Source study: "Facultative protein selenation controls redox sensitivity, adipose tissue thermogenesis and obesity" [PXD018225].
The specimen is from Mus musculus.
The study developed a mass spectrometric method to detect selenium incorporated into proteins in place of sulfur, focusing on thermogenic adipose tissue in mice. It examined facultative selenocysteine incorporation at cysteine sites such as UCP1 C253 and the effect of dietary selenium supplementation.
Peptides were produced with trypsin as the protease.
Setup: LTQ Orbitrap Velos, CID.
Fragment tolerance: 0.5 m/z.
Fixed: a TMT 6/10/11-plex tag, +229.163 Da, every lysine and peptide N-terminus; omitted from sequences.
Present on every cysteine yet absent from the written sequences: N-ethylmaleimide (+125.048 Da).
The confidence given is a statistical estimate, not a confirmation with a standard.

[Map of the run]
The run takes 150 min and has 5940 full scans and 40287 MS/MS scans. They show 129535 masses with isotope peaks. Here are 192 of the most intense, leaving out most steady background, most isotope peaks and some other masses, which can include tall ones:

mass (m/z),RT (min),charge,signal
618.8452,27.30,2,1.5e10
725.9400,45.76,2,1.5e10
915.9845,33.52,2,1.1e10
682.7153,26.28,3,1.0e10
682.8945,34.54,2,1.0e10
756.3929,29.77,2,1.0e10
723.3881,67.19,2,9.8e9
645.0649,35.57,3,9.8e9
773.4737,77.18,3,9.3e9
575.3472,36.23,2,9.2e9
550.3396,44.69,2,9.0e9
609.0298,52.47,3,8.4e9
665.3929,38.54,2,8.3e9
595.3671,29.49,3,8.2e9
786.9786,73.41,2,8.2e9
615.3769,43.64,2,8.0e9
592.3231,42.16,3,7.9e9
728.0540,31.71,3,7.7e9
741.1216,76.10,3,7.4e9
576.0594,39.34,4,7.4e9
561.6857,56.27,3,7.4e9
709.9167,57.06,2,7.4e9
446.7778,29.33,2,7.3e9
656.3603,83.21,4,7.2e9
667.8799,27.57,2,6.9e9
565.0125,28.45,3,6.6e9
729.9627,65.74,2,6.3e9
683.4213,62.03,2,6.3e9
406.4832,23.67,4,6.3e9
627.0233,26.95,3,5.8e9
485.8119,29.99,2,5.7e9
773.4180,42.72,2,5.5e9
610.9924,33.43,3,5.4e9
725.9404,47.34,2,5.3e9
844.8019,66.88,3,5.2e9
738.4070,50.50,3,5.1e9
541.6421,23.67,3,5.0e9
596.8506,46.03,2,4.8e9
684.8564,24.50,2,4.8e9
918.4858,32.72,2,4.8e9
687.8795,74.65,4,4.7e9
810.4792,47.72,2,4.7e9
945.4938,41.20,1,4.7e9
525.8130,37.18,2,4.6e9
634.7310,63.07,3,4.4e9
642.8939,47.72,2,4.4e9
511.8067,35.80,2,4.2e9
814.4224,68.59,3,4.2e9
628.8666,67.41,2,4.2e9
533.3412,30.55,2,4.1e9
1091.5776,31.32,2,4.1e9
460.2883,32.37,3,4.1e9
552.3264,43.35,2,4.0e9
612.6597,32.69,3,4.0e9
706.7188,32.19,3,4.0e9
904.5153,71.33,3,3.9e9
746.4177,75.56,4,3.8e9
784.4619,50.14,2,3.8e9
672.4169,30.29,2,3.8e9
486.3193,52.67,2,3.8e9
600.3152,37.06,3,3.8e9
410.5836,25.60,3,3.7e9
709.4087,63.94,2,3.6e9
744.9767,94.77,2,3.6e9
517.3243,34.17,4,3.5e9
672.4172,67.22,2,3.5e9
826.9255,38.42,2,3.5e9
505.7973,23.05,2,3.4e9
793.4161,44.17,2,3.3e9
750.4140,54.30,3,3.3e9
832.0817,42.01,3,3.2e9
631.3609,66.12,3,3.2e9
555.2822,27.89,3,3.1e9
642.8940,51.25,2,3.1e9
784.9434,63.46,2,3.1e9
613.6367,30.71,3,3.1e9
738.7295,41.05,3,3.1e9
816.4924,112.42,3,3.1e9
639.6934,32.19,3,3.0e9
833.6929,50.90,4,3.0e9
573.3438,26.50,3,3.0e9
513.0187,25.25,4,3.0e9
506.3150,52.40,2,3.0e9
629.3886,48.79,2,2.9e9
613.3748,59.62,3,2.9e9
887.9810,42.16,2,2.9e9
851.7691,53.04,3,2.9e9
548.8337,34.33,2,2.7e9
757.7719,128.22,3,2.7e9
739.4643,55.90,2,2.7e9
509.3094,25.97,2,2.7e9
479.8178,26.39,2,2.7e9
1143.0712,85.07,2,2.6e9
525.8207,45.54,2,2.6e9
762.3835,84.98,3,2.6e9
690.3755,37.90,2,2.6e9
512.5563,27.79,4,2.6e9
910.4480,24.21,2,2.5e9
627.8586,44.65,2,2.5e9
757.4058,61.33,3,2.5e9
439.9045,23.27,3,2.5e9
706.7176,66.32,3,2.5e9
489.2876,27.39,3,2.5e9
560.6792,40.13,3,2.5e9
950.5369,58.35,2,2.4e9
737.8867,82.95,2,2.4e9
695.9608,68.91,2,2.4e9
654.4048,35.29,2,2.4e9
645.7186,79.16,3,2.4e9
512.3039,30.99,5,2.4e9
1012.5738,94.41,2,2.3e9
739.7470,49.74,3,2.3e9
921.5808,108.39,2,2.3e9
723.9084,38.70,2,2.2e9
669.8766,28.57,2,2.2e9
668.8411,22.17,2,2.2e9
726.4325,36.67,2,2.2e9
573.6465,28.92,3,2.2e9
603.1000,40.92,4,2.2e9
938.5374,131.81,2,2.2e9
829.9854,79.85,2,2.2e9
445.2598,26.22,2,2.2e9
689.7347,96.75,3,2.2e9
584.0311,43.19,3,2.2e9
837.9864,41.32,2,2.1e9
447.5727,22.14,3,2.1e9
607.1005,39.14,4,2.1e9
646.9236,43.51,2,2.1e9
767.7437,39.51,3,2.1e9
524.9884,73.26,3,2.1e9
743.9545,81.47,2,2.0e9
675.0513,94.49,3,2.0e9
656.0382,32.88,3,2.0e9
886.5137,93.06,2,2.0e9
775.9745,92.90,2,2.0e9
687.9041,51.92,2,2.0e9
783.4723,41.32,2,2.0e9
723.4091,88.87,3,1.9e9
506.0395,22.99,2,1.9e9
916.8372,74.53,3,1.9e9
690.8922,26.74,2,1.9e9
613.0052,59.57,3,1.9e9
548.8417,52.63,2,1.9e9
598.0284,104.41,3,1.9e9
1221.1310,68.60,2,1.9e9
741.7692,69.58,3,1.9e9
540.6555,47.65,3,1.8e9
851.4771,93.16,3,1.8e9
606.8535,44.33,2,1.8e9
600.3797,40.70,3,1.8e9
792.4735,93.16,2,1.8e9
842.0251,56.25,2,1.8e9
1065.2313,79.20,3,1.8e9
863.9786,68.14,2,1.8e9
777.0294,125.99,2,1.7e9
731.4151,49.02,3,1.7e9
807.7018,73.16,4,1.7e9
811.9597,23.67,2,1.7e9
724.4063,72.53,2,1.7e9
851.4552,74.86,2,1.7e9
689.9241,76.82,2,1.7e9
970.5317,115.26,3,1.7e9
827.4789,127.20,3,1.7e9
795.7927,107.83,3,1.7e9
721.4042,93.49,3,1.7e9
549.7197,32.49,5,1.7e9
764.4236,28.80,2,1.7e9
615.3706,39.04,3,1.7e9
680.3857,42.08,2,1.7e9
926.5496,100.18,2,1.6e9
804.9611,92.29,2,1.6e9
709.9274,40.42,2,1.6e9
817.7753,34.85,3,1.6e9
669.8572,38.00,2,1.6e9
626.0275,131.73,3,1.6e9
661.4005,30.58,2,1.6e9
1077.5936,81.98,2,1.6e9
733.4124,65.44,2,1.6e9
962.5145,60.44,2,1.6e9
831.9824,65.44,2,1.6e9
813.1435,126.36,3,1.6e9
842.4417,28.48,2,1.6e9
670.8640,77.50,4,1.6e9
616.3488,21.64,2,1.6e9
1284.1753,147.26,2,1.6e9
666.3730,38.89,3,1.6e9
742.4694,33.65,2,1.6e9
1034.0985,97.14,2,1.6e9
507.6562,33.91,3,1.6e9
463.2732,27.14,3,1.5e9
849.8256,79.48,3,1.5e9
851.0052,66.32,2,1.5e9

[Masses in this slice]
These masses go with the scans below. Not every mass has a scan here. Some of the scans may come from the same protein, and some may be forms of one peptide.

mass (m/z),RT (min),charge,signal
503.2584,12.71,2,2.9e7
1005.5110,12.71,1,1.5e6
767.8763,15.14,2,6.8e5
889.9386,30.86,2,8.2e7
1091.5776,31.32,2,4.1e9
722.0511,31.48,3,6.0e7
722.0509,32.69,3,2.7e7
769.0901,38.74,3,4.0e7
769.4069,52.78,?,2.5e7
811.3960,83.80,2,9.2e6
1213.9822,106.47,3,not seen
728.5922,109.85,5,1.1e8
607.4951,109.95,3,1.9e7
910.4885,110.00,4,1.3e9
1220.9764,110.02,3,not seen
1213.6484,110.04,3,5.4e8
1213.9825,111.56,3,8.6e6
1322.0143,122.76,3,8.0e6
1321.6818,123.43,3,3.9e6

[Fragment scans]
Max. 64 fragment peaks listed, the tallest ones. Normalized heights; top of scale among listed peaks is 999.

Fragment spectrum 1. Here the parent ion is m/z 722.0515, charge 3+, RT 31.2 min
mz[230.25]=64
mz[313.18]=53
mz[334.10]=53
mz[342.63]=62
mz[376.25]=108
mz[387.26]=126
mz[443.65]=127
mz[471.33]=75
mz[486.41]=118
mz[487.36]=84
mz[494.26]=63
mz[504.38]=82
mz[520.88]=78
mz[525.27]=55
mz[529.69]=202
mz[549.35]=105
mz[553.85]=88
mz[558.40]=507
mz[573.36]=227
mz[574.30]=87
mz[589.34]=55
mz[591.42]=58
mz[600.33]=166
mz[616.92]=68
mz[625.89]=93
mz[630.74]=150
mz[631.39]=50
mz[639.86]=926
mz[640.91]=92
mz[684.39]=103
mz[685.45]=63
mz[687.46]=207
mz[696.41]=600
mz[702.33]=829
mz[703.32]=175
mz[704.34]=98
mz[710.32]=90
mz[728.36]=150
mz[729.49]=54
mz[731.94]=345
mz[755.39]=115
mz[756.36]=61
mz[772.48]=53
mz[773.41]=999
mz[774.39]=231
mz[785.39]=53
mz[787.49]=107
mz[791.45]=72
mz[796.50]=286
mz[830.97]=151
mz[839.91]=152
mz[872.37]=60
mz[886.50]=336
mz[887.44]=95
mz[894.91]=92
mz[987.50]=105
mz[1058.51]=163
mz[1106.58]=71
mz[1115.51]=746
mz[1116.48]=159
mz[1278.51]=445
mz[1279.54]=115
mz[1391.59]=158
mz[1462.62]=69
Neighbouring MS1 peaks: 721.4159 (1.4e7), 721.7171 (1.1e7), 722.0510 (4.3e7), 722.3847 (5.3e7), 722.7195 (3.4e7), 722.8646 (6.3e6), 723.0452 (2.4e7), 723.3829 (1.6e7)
Interpreted peaks: 376.25 = y1, 504.38 = y2, 591.42 = y3, 702.33 = y4, 773.41 = y5, 387.26 = y5(2+), 886.50 = y6, 443.65 = y6(2+), 525.27 = y7(2+), 1106.58 = y8, 553.85 = y8(2+), 589.34 = y9(2+), 471.33 = b3, 600.33 = b4, 728.36 = b5, 785.39 = b6, 872.37 = b7, 987.50 = b8, 494.26 = b8(2+), 1058.51 = b9, 529.69 = b9(2+), 1115.51 = b10, 558.40 = b10(2+), 1278.51 = b11, 639.86 = b11(2+), 1391.59 = b12, 696.41 = b12(2+), 1462.62 = b13, 731.94 = b13(2+), 787.49 = b14(2+), 830.97 = b15(2+), 573.36 = y3-H2O, 684.39 = y4-H2O, 755.39 = y5-H2O, 520.88 = b9-H2O(2+), 549.35 = b10-H2O(2+), 630.74 = b11-H2O(2+), 687.46 = b12-H2O(2+), 894.91 = b16(2+) or y15-H2O(2+), 703.32 = y4 isotope, 729.49 = b5 isotope, 774.39 = y5 isotope, 887.44 = y6 isotope, 1116.48 = b10 isotope, 1279.54 = b11 isotope
Best candidate: AGLEQGSDAGYLAE(-h2o)SQK (prob. 0.60) / AGLEQGSDAGYLAES(-h2o)QK (prob. 0.30)
From: Trifunctional enzyme subunit alpha, mitochondrial (Hadha, Q8BMS1)

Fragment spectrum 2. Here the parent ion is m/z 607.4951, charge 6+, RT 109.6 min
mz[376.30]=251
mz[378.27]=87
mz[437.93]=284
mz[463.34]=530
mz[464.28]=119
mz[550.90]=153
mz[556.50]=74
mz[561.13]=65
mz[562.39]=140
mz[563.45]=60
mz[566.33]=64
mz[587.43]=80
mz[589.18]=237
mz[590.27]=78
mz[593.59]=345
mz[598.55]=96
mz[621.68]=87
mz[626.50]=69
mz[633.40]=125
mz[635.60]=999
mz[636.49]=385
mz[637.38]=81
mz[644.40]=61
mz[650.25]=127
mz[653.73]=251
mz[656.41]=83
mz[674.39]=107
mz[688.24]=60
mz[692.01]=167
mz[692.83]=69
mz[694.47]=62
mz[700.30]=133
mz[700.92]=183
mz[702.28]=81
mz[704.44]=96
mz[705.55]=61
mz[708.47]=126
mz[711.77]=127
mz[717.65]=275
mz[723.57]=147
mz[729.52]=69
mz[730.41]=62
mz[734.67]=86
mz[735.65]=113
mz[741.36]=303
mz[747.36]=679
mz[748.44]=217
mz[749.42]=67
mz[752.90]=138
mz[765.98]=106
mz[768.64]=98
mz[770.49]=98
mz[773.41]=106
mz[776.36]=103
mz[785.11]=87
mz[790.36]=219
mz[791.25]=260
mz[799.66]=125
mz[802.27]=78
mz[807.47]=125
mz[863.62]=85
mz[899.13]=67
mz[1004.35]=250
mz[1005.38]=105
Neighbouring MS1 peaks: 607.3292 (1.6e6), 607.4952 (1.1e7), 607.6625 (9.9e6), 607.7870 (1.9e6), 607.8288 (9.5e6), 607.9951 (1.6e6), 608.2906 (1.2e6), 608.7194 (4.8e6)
Interpreted peaks: 376.30 = y1, 463.34 = y2, 562.39 = y3, 633.40 = y4, 704.44 = y5, 635.60 = y10(2+), 587.43 = b3, 674.39 = b4, 773.41 = b5, 863.62 = b12(2+), 899.13 = b13(2+), 656.41 = b4-H2O, 464.28 = y2 isotope, 563.45 = y3 isotope
Best candidate: EVESVTPEHCIFASNTSALPINQIAAVSK at M+1 (prob. 0.98)
From: Trifunctional enzyme subunit alpha, mitochondrial (Hadha, Q8BMS1)

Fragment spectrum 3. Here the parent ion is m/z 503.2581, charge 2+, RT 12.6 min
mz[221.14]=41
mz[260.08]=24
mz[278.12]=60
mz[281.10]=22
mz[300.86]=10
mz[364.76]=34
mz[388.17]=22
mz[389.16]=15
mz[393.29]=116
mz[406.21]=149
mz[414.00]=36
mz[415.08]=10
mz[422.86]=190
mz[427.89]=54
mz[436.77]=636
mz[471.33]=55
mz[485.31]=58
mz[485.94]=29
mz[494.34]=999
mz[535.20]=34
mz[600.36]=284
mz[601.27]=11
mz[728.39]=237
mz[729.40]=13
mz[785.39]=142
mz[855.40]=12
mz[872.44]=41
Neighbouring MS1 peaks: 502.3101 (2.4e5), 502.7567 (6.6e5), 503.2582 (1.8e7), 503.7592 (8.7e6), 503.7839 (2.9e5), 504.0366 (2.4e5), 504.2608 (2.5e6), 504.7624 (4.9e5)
Interpreted peaks: 221.14 = y2, 278.12 = y3, 406.21 = y4, 535.20 = y5, 471.33 = b3, 600.36 = b4, 728.39 = b5, 785.39 = b6, 872.44 = b7, 260.08 = y3-H2O, 388.17 = y4-H2O, 855.40 = b7-NH3, 494.34 = prec-H2O(2+), 601.27 = b4 isotope, 729.40 = b5 isotope
Best candidate: AGLEQGSD (prob. 0.99)
From: Trifunctional enzyme subunit alpha, mitochondrial (Hadha, Q8BMS1)

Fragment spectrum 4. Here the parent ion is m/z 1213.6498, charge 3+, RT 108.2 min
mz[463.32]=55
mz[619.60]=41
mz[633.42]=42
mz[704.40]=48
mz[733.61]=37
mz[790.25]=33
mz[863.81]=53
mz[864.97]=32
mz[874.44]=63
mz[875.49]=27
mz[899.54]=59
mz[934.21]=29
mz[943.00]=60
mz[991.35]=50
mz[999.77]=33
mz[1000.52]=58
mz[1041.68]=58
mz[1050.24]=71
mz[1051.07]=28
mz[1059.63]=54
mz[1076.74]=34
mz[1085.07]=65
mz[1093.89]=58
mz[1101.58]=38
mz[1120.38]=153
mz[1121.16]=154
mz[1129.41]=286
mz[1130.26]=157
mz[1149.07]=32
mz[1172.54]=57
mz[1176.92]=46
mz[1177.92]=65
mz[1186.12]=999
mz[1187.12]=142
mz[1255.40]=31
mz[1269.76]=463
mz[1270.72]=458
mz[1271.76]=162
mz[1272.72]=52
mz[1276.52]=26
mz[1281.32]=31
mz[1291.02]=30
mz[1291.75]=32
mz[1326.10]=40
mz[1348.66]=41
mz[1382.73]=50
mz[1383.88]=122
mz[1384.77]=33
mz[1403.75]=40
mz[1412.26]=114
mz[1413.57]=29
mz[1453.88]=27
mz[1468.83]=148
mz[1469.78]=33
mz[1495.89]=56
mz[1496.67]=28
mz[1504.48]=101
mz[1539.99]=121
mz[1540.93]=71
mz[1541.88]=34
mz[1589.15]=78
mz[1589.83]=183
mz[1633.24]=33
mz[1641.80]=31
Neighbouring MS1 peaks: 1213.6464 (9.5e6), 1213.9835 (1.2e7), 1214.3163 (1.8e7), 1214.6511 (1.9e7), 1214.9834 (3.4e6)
Interpreted peaks: 463.32 = y2, 633.42 = y4, 704.40 = y5, 1059.63 = y8, 1269.76 = y10, 1382.73 = y11, 1453.88 = y12, 874.44 = b6, 1050.24 = b16(2+), 1129.41 = b18(2+), 1120.38 = b18-H2O(2+) or b18-NH3(2+), 875.49 = b6 isotope, 1270.72 = y10 isotope
Best candidate: EVESVTPEHCIFASNTSALPINQIAAVSK (prob. 0.99)
From: Trifunctional enzyme subunit alpha, mitochondrial (Hadha, Q8BMS1)

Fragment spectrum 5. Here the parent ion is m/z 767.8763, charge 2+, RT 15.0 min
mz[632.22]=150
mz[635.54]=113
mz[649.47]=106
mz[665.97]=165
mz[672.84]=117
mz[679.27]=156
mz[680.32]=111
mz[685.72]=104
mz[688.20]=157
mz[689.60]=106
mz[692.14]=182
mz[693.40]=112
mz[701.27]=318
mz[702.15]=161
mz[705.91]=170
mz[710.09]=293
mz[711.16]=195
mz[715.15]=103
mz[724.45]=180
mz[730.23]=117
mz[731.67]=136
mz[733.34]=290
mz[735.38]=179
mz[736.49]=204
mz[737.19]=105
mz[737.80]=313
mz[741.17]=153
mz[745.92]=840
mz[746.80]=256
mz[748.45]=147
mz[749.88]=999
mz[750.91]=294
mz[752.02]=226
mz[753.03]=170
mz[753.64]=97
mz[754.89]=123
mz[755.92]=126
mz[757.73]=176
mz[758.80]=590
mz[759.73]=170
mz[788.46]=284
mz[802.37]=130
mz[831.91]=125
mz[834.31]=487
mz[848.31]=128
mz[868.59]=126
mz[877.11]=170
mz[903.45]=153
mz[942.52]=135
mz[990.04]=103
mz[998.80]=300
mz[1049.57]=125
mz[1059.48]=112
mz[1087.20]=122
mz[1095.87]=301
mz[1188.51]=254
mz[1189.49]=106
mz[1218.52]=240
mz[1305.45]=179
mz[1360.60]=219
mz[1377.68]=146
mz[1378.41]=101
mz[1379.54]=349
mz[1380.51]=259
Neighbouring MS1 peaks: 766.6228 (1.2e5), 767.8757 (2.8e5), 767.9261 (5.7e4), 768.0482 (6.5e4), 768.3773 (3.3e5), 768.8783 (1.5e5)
Interpreted peaks: 701.27 = y6, 802.37 = y7, 903.45 = y8, 1218.52 = y10, 632.22 = b3, 733.34 = b4, 834.31 = b5, 1059.48 = b7, 1188.51 = b8, 1360.60 = b10, 758.80 = prec-H2O(2+), 702.15 = y6 isotope, 1189.49 = b8 isotope
Best candidate: SSCTTPQEATR (prob. 0.99)
From: Trifunctional enzyme subunit alpha, mitochondrial (Hadha, Q8BMS1)

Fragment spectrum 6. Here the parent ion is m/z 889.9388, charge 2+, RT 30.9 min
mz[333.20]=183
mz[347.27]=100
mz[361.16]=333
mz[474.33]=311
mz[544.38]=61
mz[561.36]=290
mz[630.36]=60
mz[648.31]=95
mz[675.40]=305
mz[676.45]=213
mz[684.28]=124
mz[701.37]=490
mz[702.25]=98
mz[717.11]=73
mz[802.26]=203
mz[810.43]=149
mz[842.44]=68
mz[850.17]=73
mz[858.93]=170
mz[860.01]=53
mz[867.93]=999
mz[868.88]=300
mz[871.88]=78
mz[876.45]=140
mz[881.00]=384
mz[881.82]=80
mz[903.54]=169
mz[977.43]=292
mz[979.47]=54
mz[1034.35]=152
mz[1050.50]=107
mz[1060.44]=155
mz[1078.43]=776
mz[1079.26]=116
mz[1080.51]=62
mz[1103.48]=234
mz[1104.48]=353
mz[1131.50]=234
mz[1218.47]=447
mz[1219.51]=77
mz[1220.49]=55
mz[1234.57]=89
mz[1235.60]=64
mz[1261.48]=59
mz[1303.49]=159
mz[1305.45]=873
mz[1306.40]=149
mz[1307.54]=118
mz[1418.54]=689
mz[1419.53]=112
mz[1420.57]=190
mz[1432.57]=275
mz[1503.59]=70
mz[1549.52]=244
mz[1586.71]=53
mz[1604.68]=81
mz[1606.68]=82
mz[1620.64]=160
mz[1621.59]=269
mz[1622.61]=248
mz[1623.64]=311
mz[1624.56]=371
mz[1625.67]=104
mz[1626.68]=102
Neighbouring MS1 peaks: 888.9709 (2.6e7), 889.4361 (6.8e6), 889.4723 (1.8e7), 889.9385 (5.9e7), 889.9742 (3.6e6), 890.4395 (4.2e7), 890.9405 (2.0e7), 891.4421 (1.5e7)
Against scan 5, this peptide measures about 244.12 Da heavier. Shared peaks include that scan's y6, y7, y8 and y10. Shifted by that mass: scan 5's b3 to 876.45 (b5 here), b4 to 977.43 (b6 here), b5 to 1078.43 (b7 here), b7 to 1303.49 (b9 here), b8 to 1432.57 (b10 here).
Interpreted peaks: 347.27 = y3, 701.37 = y6, 802.26 = y7, 903.54 = y8, 1131.50 = y9, 1218.47 = y10, 1305.45 = y11, 1418.54 = y12, 361.16 = b1, 474.33 = b2, 561.36 = b3, 648.31 = b4, 876.45 = b5, 977.43 = b6, 1078.43 = b7, 1303.49 = b9, 1432.57 = b10, 1503.59 = b11, 1604.68 = b12, 684.28 = y6-NH3, 544.38 = b3-NH3, 630.36 = b4-H2O, 1060.44 = b7-H2O, 1586.71 = b12-H2O, 333.20 = a1, 1050.50 = a7, 881.00 = prec-H2O(2+), 702.25 = y6 isotope, 1079.26 = b7 isotope, 1219.51 = y10 isotope, 1306.40 = y11 isotope, 1419.53 = y12 isotope
Best candidate: MLSSCTTPQEATR (prob. 0.99)
From: Trifunctional enzyme subunit alpha, mitochondrial (Hadha, Q8BMS1)

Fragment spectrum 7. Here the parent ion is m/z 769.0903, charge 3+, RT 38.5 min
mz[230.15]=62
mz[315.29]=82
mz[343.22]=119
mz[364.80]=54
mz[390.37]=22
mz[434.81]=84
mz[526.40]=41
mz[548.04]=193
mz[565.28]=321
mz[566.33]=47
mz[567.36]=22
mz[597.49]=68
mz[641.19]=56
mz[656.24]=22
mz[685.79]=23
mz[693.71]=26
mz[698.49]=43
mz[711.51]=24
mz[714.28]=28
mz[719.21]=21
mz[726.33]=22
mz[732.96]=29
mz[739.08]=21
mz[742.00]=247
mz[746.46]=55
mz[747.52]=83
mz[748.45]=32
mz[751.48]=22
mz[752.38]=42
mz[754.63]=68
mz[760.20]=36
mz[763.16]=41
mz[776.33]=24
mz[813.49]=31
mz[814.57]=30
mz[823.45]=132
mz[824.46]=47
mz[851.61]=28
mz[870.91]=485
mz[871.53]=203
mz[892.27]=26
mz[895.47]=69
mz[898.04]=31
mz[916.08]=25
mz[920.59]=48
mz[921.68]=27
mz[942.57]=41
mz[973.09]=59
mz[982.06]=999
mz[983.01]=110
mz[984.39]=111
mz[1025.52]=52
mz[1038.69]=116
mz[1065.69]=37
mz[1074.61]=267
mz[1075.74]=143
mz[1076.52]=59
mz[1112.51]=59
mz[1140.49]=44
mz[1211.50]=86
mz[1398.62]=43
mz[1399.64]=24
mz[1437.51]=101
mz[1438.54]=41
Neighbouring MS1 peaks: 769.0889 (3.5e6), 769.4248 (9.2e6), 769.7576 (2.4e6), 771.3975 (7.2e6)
Interpreted peaks: 565.28 = y4, 823.45 = y6, 1025.52 = y8, 1112.51 = y9, 1211.50 = y10, 1437.51 = y12, 719.21 = y12(2+), 898.04 = y13(2+), 982.06 = y15(2+), 343.22 = b1, 434.81 = b4(2+), 742.00 = b10(2+), 813.49 = b11(2+), 870.91 = b12(2+), 920.59 = b13(2+), 984.39 = b14(2+), 851.61 = b4-NH3, 315.29 = a1, 566.33 = y4 isotope, 824.46 = y6 isotope, 1438.54 = y12 isotope
Best candidate: LPAKPEVSSDE(me)DVQYR (prob. 0.85)
From: Trifunctional enzyme subunit alpha, mitochondrial (Hadha, Q8BMS1)

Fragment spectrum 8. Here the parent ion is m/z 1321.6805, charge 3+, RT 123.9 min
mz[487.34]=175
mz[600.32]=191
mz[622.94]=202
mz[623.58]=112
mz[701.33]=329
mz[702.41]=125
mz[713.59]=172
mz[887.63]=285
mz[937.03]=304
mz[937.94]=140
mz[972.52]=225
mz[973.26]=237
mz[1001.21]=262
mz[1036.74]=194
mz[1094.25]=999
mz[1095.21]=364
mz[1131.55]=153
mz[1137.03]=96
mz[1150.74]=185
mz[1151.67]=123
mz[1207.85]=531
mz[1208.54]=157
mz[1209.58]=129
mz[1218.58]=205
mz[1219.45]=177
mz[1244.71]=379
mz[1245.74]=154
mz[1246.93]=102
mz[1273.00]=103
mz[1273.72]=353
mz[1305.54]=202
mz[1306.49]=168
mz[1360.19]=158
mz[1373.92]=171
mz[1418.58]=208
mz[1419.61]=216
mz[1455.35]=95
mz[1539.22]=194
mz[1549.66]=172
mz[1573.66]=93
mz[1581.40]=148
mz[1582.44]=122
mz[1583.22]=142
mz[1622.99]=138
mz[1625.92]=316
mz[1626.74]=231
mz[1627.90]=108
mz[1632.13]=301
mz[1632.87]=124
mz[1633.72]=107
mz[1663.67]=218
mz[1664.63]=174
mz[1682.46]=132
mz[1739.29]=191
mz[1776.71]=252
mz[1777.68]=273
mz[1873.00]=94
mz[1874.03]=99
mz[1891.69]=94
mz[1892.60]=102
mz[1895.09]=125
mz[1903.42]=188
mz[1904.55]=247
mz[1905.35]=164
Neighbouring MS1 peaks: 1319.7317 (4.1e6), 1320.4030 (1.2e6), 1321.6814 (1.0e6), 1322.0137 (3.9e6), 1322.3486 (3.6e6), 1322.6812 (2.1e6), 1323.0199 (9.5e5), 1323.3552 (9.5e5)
Against scan 6, this peptide measures about 2184.16 Da heavier. The peaks in common include that scan's y6, y9, y10, y11 and y12.
Interpreted peaks: 701.33 = y6, 1131.55 = y9, 1218.58 = y10, 1305.54 = y11, 1418.58 = y12, 1549.66 = y13, 1663.67 = y14, 1776.71 = y15, 1891.69 = y16, 1360.19 = y24(2+), 1539.22 = y25(2+), 1625.92 = y27(2+), 1682.46 = y28(2+), 1739.29 = y29(2+), 487.34 = b3, 600.32 = b4, 1244.71 = b8, 622.94 = b8(2+), 887.63 = b12(2+), 1873.00 = b13, 937.03 = b13(2+), 972.52 = b14(2+), 1001.21 = b15(2+), 1036.74 = b16(2+), 1094.25 = b17(2+), 1150.74 = b18(2+), 1207.85 = b19(2+), 1273.00 = b20(2+), 1581.40 = b25(2+), 1632.13 = b26(2+), 1895.09 = b31(2+), 1622.99 = b26-H2O(2+), 702.41 = y6 isotope, 1219.45 = y10 isotope, 1245.74 = b8 isotope, 1306.49 = y11 isotope, 1419.61 = y12 isotope, 1664.63 = y14 isotope, 1777.68 = y15 isotope, 1874.03 = b13 isotope, 1892.60 = y16 isotope
Best candidate: SAVLISSKPGCFVAGADINMLSSCTTPQEATR (prob. 0.99)
From: Trifunctional enzyme subunit alpha, mitochondrial (Hadha, Q8BMS1)

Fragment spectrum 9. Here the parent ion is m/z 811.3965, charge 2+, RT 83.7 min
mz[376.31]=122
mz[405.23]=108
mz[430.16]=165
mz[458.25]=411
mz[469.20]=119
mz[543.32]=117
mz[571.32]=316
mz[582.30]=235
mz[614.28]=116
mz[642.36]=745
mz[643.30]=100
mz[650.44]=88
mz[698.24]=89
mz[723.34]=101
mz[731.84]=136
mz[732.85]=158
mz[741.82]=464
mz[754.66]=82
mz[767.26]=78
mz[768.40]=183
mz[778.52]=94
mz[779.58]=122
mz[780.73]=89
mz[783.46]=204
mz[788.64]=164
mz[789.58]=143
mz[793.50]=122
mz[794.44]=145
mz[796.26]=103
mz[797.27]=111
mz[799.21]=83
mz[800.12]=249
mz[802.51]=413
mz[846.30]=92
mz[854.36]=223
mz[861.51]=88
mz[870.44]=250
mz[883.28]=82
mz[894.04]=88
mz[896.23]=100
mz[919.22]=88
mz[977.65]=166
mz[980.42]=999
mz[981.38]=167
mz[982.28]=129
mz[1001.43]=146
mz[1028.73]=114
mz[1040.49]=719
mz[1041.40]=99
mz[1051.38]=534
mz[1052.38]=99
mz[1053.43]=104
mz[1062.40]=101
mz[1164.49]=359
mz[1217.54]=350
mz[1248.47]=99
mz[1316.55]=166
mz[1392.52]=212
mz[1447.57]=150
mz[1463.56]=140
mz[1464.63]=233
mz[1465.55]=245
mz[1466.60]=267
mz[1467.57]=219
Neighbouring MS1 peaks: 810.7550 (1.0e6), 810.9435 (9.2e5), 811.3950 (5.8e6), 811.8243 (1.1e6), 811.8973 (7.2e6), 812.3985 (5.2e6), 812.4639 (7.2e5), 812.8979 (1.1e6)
Interpreted peaks: 405.23 = y3, 883.28 = y7, 980.42 = y8, 1051.38 = y9, 1164.49 = y10, 458.25 = b1, 571.32 = b2, 642.36 = b3, 870.44 = b5, 1001.43 = b6, 1217.54 = b8, 1316.55 = b9, 1447.57 = b10, 430.16 = a1, 543.32 = a2, 614.28 = a3, 802.51 = prec-H2O(2+), 643.30 = b3 isotope, 981.38 = y8 isotope, 1052.38 = y9 isotope
Best candidate: CLAPMMSEVMR (prob. 0.99)
From: Trifunctional enzyme subunit alpha, mitochondrial (Hadha, Q8BMS1)

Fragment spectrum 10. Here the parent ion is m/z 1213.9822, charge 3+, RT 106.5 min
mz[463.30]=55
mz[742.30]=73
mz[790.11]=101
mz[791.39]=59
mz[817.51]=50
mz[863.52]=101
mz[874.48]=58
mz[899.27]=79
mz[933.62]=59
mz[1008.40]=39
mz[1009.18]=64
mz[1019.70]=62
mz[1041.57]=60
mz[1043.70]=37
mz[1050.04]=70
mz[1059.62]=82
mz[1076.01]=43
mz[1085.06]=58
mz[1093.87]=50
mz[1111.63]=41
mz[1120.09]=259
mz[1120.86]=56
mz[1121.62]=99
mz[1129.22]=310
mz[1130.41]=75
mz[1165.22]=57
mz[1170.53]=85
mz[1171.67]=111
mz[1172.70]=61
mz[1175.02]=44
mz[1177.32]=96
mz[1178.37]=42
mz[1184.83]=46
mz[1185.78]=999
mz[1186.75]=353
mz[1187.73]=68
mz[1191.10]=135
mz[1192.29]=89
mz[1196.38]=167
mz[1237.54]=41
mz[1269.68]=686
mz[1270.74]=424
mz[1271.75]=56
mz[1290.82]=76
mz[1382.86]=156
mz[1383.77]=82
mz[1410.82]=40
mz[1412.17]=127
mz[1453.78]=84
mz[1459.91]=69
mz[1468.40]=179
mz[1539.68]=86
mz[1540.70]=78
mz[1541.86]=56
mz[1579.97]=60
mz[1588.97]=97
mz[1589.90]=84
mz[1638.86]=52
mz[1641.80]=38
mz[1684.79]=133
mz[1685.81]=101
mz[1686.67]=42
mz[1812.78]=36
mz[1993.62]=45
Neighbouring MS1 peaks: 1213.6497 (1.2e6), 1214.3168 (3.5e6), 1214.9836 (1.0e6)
Interpreted peaks: 463.30 = y2, 817.51 = y6, 1059.62 = y8, 1269.68 = y10, 1382.86 = y11, 1453.78 = y12, 1641.80 = y14, 874.48 = b6, 1237.54 = b9, 790.11 = b11(2+), 863.52 = b12(2+), 1050.04 = b16(2+), 1129.22 = b18(2+), 1185.78 = b19(2+), 1290.82 = b21(2+), 1412.17 = b23(2+), 1468.40 = b24(2+), 1539.68 = b26(2+), 1588.97 = b27(2+), 933.62 = b14-H2O(2+), 1120.09 = b18-H2O(2+), 1177.32 = b19-NH3(2+), 1579.97 = b27-H2O(2+), 1270.74 = y10 isotope, 1383.77 = y11 isotope
Best candidate: EVESVTPEHCIFASNTSALPINQIAAVSK at M+1 (prob. 0.65) / EVESVTPEHCIFASN(deam)TSALPINQIAAVSK (prob. 0.20)
From: Trifunctional enzyme subunit alpha, mitochondrial (Hadha, Q8BMS1)

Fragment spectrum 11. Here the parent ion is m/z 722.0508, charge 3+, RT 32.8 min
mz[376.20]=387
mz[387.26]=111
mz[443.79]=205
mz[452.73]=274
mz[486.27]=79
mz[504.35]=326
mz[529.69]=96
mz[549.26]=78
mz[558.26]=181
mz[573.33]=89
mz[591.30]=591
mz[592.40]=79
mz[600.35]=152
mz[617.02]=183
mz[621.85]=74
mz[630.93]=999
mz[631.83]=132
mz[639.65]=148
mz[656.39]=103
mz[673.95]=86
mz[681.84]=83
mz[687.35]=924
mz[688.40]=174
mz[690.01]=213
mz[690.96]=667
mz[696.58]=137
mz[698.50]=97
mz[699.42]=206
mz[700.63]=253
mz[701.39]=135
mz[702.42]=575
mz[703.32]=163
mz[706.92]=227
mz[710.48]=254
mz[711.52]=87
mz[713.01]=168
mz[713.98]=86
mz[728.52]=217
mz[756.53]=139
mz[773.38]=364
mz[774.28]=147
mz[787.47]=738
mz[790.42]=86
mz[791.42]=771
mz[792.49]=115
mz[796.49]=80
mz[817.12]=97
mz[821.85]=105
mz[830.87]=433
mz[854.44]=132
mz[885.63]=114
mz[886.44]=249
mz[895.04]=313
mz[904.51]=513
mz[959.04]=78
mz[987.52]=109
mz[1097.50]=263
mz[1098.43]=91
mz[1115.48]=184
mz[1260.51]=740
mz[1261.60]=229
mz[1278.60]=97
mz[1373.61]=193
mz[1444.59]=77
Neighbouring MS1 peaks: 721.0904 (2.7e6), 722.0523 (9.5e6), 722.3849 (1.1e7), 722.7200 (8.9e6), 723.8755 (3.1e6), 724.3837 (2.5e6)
Interpreted peaks: -
Best candidate: unassigned

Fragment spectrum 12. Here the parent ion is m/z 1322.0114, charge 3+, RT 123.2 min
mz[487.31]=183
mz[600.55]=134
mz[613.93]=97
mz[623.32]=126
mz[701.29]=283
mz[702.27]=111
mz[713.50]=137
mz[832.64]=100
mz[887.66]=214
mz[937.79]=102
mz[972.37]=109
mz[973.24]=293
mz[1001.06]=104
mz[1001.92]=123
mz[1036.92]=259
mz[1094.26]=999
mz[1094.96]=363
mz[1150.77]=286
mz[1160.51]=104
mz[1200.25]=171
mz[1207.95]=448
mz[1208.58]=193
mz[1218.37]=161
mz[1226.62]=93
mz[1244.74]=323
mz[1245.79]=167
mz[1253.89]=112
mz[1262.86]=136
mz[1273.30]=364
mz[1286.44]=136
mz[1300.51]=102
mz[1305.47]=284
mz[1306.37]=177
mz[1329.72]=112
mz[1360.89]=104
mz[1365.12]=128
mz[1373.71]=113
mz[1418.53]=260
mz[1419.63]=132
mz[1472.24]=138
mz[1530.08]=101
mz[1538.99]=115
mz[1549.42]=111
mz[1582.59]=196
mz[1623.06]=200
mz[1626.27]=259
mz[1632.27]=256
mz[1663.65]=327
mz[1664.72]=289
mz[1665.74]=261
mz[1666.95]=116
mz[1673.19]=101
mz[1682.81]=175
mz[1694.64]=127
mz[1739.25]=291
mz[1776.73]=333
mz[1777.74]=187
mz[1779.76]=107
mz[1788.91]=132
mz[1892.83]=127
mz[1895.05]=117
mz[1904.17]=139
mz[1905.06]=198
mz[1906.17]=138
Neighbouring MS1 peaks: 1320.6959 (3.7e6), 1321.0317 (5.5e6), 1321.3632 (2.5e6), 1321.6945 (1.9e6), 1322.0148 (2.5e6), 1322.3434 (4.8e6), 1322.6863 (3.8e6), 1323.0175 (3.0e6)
Against scan 8, this peptide measures about 0.99 Da heavier. The peaks in common include that scan's y10, y11, y12, y13, y25(2+), y27(2+), y28(2+) and y29(2+).
Interpreted peaks: 701.29 = y6, 1218.37 = y10, 1305.47 = y11, 1418.53 = y12, 1549.42 = y13, 1892.83 = y16, 1360.89 = y24(2+), 1538.99 = y25(2+), 1582.59 = y26(2+), 1626.27 = y27(2+), 1682.81 = y28(2+), 1739.25 = y29(2+), 1788.91 = y30(2+), 487.31 = b3, 713.50 = b5, 1244.74 = b8, 1001.06 = b15(2+), 1036.92 = b16(2+), 1094.26 = b17(2+), 1150.77 = b18(2+), 1207.95 = b19(2+), 1273.30 = b20(2+), 1373.71 = b22(2+), 1632.27 = b26(2+), 887.66 = b12(2+) or b7, 702.27 = y6 isotope, 1245.79 = b8 isotope, 1306.37 = y11 isotope, 1419.63 = y12 isotope
Best candidate: SAVLISSKPGCFVAGADIN(deam)MLSSCTTPQEATR (prob. 0.90)
From: Trifunctional enzyme subunit alpha, mitochondrial (Hadha, Q8BMS1)

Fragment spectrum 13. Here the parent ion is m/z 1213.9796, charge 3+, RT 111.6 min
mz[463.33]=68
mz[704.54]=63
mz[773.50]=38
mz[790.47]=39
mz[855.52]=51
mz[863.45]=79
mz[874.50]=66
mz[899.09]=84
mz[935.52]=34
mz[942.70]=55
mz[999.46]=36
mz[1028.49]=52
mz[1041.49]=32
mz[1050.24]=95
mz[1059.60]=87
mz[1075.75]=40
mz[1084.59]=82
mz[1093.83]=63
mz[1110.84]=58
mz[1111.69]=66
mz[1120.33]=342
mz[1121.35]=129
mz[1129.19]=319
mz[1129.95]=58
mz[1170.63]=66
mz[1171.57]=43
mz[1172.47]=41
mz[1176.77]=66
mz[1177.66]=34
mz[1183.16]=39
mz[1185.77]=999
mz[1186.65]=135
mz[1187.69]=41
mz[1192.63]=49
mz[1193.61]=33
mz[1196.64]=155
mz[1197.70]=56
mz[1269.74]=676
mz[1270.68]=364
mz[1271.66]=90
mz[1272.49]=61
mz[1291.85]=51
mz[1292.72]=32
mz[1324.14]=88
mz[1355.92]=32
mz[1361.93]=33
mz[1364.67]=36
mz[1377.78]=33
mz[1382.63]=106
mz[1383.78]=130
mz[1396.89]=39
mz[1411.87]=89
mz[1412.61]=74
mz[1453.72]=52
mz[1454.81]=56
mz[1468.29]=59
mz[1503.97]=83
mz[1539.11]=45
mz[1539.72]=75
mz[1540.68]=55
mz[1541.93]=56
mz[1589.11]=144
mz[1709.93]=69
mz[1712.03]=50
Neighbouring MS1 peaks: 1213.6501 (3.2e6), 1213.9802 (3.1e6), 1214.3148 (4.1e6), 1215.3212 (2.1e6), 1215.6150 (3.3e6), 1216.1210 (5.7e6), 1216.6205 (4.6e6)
Interpreted peaks: 463.33 = y2, 704.54 = y5, 1059.60 = y8, 1269.74 = y10, 1382.63 = y11, 1453.72 = y12, 1383.78 = y23(2+), 773.50 = b5, 874.50 = b6, 863.45 = b12(2+), 899.09 = b13(2+), 942.70 = b14(2+), 1050.24 = b16(2+), 1129.19 = b18(2+), 1185.77 = b19(2+), 1411.87 = b23(2+), 1503.97 = b25(2+), 1539.72 = b26(2+), 1589.11 = b27(2+), 1120.33 = b18-H2O(2+), 1454.81 = y12 isotope
Best candidate: EVESVTPEHCIFASN(deam)TSALPINQIAAVSK (prob. 0.45) / EVESVTPEHCIFASNTSALPINQIAAVSK at M+1 (prob. 0.25)
From: Trifunctional enzyme subunit alpha, mitochondrial (Hadha, Q8BMS1), if the peptide is right

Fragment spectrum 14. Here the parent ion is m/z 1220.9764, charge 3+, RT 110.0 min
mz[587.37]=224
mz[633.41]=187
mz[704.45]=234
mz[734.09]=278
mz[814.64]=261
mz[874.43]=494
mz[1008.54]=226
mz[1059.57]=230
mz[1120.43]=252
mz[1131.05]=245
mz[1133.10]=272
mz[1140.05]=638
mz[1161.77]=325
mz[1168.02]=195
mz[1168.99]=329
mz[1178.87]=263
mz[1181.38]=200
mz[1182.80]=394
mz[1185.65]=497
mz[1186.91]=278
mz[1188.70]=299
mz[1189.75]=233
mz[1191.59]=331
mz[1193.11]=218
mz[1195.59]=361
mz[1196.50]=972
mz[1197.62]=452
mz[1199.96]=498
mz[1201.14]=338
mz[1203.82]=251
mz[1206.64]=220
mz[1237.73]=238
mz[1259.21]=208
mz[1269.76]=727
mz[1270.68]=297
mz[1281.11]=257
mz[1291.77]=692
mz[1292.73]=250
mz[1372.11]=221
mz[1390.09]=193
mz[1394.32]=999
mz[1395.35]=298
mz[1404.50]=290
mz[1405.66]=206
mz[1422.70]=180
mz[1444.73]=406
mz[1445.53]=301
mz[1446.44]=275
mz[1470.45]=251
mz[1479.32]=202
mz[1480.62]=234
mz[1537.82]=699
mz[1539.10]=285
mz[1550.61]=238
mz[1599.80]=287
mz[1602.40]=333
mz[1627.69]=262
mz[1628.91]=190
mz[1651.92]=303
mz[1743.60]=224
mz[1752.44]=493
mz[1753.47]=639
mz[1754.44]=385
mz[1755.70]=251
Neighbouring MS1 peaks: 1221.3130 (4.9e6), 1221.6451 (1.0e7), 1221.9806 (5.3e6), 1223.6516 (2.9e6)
Compared with scan 4, the neutral mass is about 21.98 Da heavier. The peaks in common include scan 4's b6, y4, y5, y8 and y10. Shifted by that mass, divided by the ion's charge: that scan's b18(2+) to 1140.05.
Interpreted peaks: 633.41 = y4, 704.45 = y5, 1059.57 = y8, 1269.76 = y10, 1394.32 = y23(2+), 1444.73 = y24(2+), 1537.82 = y26(2+), 1602.40 = y27(2+), 1651.92 = y28(2+), 587.37 = b3, 874.43 = b6, 1140.05 = b18(2+), 1196.50 = b19(2+), 1422.70 = b23(2+), 1479.32 = b24(2+), 1550.61 = b26(2+), 1599.80 = b27(2+), 1131.05 = b18-H2O(2+), 1470.45 = b24-H2O(2+), 1270.68 = y10 isotope
Best candidate: EVESVTPEHCIFASNTSALPINQIAAVSK with a sodium ion in place of a proton (+21.982 Da) (unlocalised) (prob. 0.90)
From: Trifunctional enzyme subunit alpha, mitochondrial (Hadha, Q8BMS1)

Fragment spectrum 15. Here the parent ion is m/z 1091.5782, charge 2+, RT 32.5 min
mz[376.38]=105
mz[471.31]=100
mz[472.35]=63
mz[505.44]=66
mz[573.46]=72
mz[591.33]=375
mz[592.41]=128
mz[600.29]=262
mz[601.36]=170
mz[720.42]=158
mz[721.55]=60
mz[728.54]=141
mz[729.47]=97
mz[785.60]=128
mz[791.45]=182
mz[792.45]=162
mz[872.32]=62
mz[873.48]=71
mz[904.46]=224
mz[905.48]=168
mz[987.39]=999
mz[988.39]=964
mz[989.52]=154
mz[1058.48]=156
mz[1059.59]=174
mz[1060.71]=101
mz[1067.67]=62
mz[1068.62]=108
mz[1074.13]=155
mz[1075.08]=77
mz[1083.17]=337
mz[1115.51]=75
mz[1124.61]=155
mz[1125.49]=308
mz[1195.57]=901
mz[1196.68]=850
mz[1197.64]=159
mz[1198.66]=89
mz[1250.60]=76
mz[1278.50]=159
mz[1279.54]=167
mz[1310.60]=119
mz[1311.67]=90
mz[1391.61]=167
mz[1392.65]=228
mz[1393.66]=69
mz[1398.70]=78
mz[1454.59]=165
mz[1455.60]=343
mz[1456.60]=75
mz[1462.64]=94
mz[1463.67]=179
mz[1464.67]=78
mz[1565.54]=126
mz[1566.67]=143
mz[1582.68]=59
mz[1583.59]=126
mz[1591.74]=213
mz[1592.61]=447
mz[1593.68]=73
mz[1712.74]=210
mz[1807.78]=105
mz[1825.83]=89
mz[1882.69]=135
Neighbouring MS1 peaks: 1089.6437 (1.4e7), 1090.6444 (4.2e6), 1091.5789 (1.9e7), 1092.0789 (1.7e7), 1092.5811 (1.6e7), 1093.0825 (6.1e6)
Relative to scan 3, the neutral mass is about 1176.64 Da heavier. The peaks in common include that scan's b3, b4 and b7. Moved by the same mass: that scan's y3 to 1454.59 (y12 here), y4 to 1582.68 (y13 here).
Interpreted peaks: 376.38 = y1, 591.33 = y3, 720.42 = y4, 791.45 = y5, 904.46 = y6, 1067.67 = y7, 1124.61 = y8, 1195.57 = y9, 1310.60 = y10, 1454.59 = y12, 1582.68 = y13, 471.31 = b3, 600.29 = b4, 872.32 = b7, 987.39 = b8, 1058.48 = b9, 1115.51 = b10, 1278.50 = b11, 1391.61 = b12, 1462.64 = b13, 1591.74 = b14, 1807.78 = y15-NH3, 1250.60 = a11, 592.41 = y3 isotope, 721.55 = y4 isotope, 1196.68 = y9 isotope, 1311.67 = y10 isotope
Best candidate: AGLEQGSDAGYLAESQK (prob. 0.99)
From: Trifunctional enzyme subunit alpha, mitochondrial (Hadha, Q8BMS1)

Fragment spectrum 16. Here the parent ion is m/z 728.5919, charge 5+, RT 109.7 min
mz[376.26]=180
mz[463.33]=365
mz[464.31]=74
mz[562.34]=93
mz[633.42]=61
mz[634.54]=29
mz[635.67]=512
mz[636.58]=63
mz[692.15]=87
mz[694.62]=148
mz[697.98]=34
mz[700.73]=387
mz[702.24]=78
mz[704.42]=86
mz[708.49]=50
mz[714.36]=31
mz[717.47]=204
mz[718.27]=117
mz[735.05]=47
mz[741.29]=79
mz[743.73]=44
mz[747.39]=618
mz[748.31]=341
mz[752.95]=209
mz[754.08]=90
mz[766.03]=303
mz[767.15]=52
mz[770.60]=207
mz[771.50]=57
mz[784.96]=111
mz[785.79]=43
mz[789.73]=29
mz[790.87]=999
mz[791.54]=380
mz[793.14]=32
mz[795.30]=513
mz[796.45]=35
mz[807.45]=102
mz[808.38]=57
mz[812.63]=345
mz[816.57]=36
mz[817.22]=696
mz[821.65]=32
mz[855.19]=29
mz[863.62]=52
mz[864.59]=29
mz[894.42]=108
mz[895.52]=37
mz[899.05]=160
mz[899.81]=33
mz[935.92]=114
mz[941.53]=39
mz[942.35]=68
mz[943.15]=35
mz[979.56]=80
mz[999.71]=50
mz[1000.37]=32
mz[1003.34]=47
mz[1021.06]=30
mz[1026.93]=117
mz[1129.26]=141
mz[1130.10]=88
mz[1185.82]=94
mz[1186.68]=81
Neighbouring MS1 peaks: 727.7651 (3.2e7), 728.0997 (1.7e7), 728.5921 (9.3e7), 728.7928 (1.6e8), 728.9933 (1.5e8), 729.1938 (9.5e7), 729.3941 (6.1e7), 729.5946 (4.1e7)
The same neutral mass as scan 4, at another charge, but 2 min later. Recurring here: that scan's b18(2+), y2, y4 and y5.
Interpreted peaks: 376.26 = y1, 463.33 = y2, 562.34 = y3, 633.42 = y4, 704.42 = y5, 635.67 = y10(2+), 692.15 = y11(2+), 821.65 = y14(2+), 899.05 = b13(2+), 942.35 = b14(2+), 999.71 = b15(2+), 1129.26 = b18(2+), 1185.82 = b19(2+), 812.63 = y14-H2O(2+), 464.31 = y2 isotope, 634.54 = y4 isotope
Best candidate: EVESVTPEHCIFASNTSALPINQIAAVSK (prob. 0.99)
From: Trifunctional enzyme subunit alpha, mitochondrial (Hadha, Q8BMS1)

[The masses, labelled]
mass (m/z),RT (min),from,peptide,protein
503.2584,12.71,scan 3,AGLEQGSD,Hadha
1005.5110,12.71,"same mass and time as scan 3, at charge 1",AGLEQGSD,Hadha
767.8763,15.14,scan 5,SSCTTPQEATR,Hadha
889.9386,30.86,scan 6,MLSSCTTPQEATR,Hadha
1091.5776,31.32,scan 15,AGLEQGSDAGYLAESQK,Hadha
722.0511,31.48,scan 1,AGLEQGSDAGYLAE(-h2o)SQK (site uncertain),Hadha
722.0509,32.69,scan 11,unassigned,-
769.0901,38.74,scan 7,LPAKPEVSSDE(me)DVQYR,Hadha
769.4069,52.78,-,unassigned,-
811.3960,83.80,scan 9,CLAPMMSEVMR,Hadha
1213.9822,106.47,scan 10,EVESVTPEHCIFASNTSALPINQIAAVSK at M+1 (uncertain),Hadha
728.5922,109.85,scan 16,EVESVTPEHCIFASNTSALPINQIAAVSK,Hadha
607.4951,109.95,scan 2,EVESVTPEHCIFASNTSALPINQIAAVSK at M+1,Hadha
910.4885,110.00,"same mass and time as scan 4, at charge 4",EVESVTPEHCIFASNTSALPINQIAAVSK,Hadha
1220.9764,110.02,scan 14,"EVESVTPEHCIFASNTSALPINQIAAVSK and a sodium ion in place of a proton (+21.982 Da), position not fixed by the fragments",Hadha
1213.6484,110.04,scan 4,EVESVTPEHCIFASNTSALPINQIAAVSK,Hadha
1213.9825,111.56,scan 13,EVESVTPEHCIFASN(deam)TSALPINQIAAVSK (only a guess),"Hadha, if the peptide is right"
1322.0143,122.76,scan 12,SAVLISSKPGCFVAGADIN(deam)MLSSCTTPQEATR,Hadha
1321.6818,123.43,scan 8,SAVLISSKPGCFVAGADINMLSSCTTPQEATR,Hadha

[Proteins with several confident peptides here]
- Scans 1, 2, 3, 4, 5, 6, 7, 8, 9, 10, 12, 14, 15 and 16: 8 peptides of Trifunctional enzyme subunit alpha, mitochondrial (Hadha, Q8BMS1). These scans cover residues 87-118, 310-326, 461-489, 550-560 and 661-676 of its 763 residues. Scan 13 may belong here too.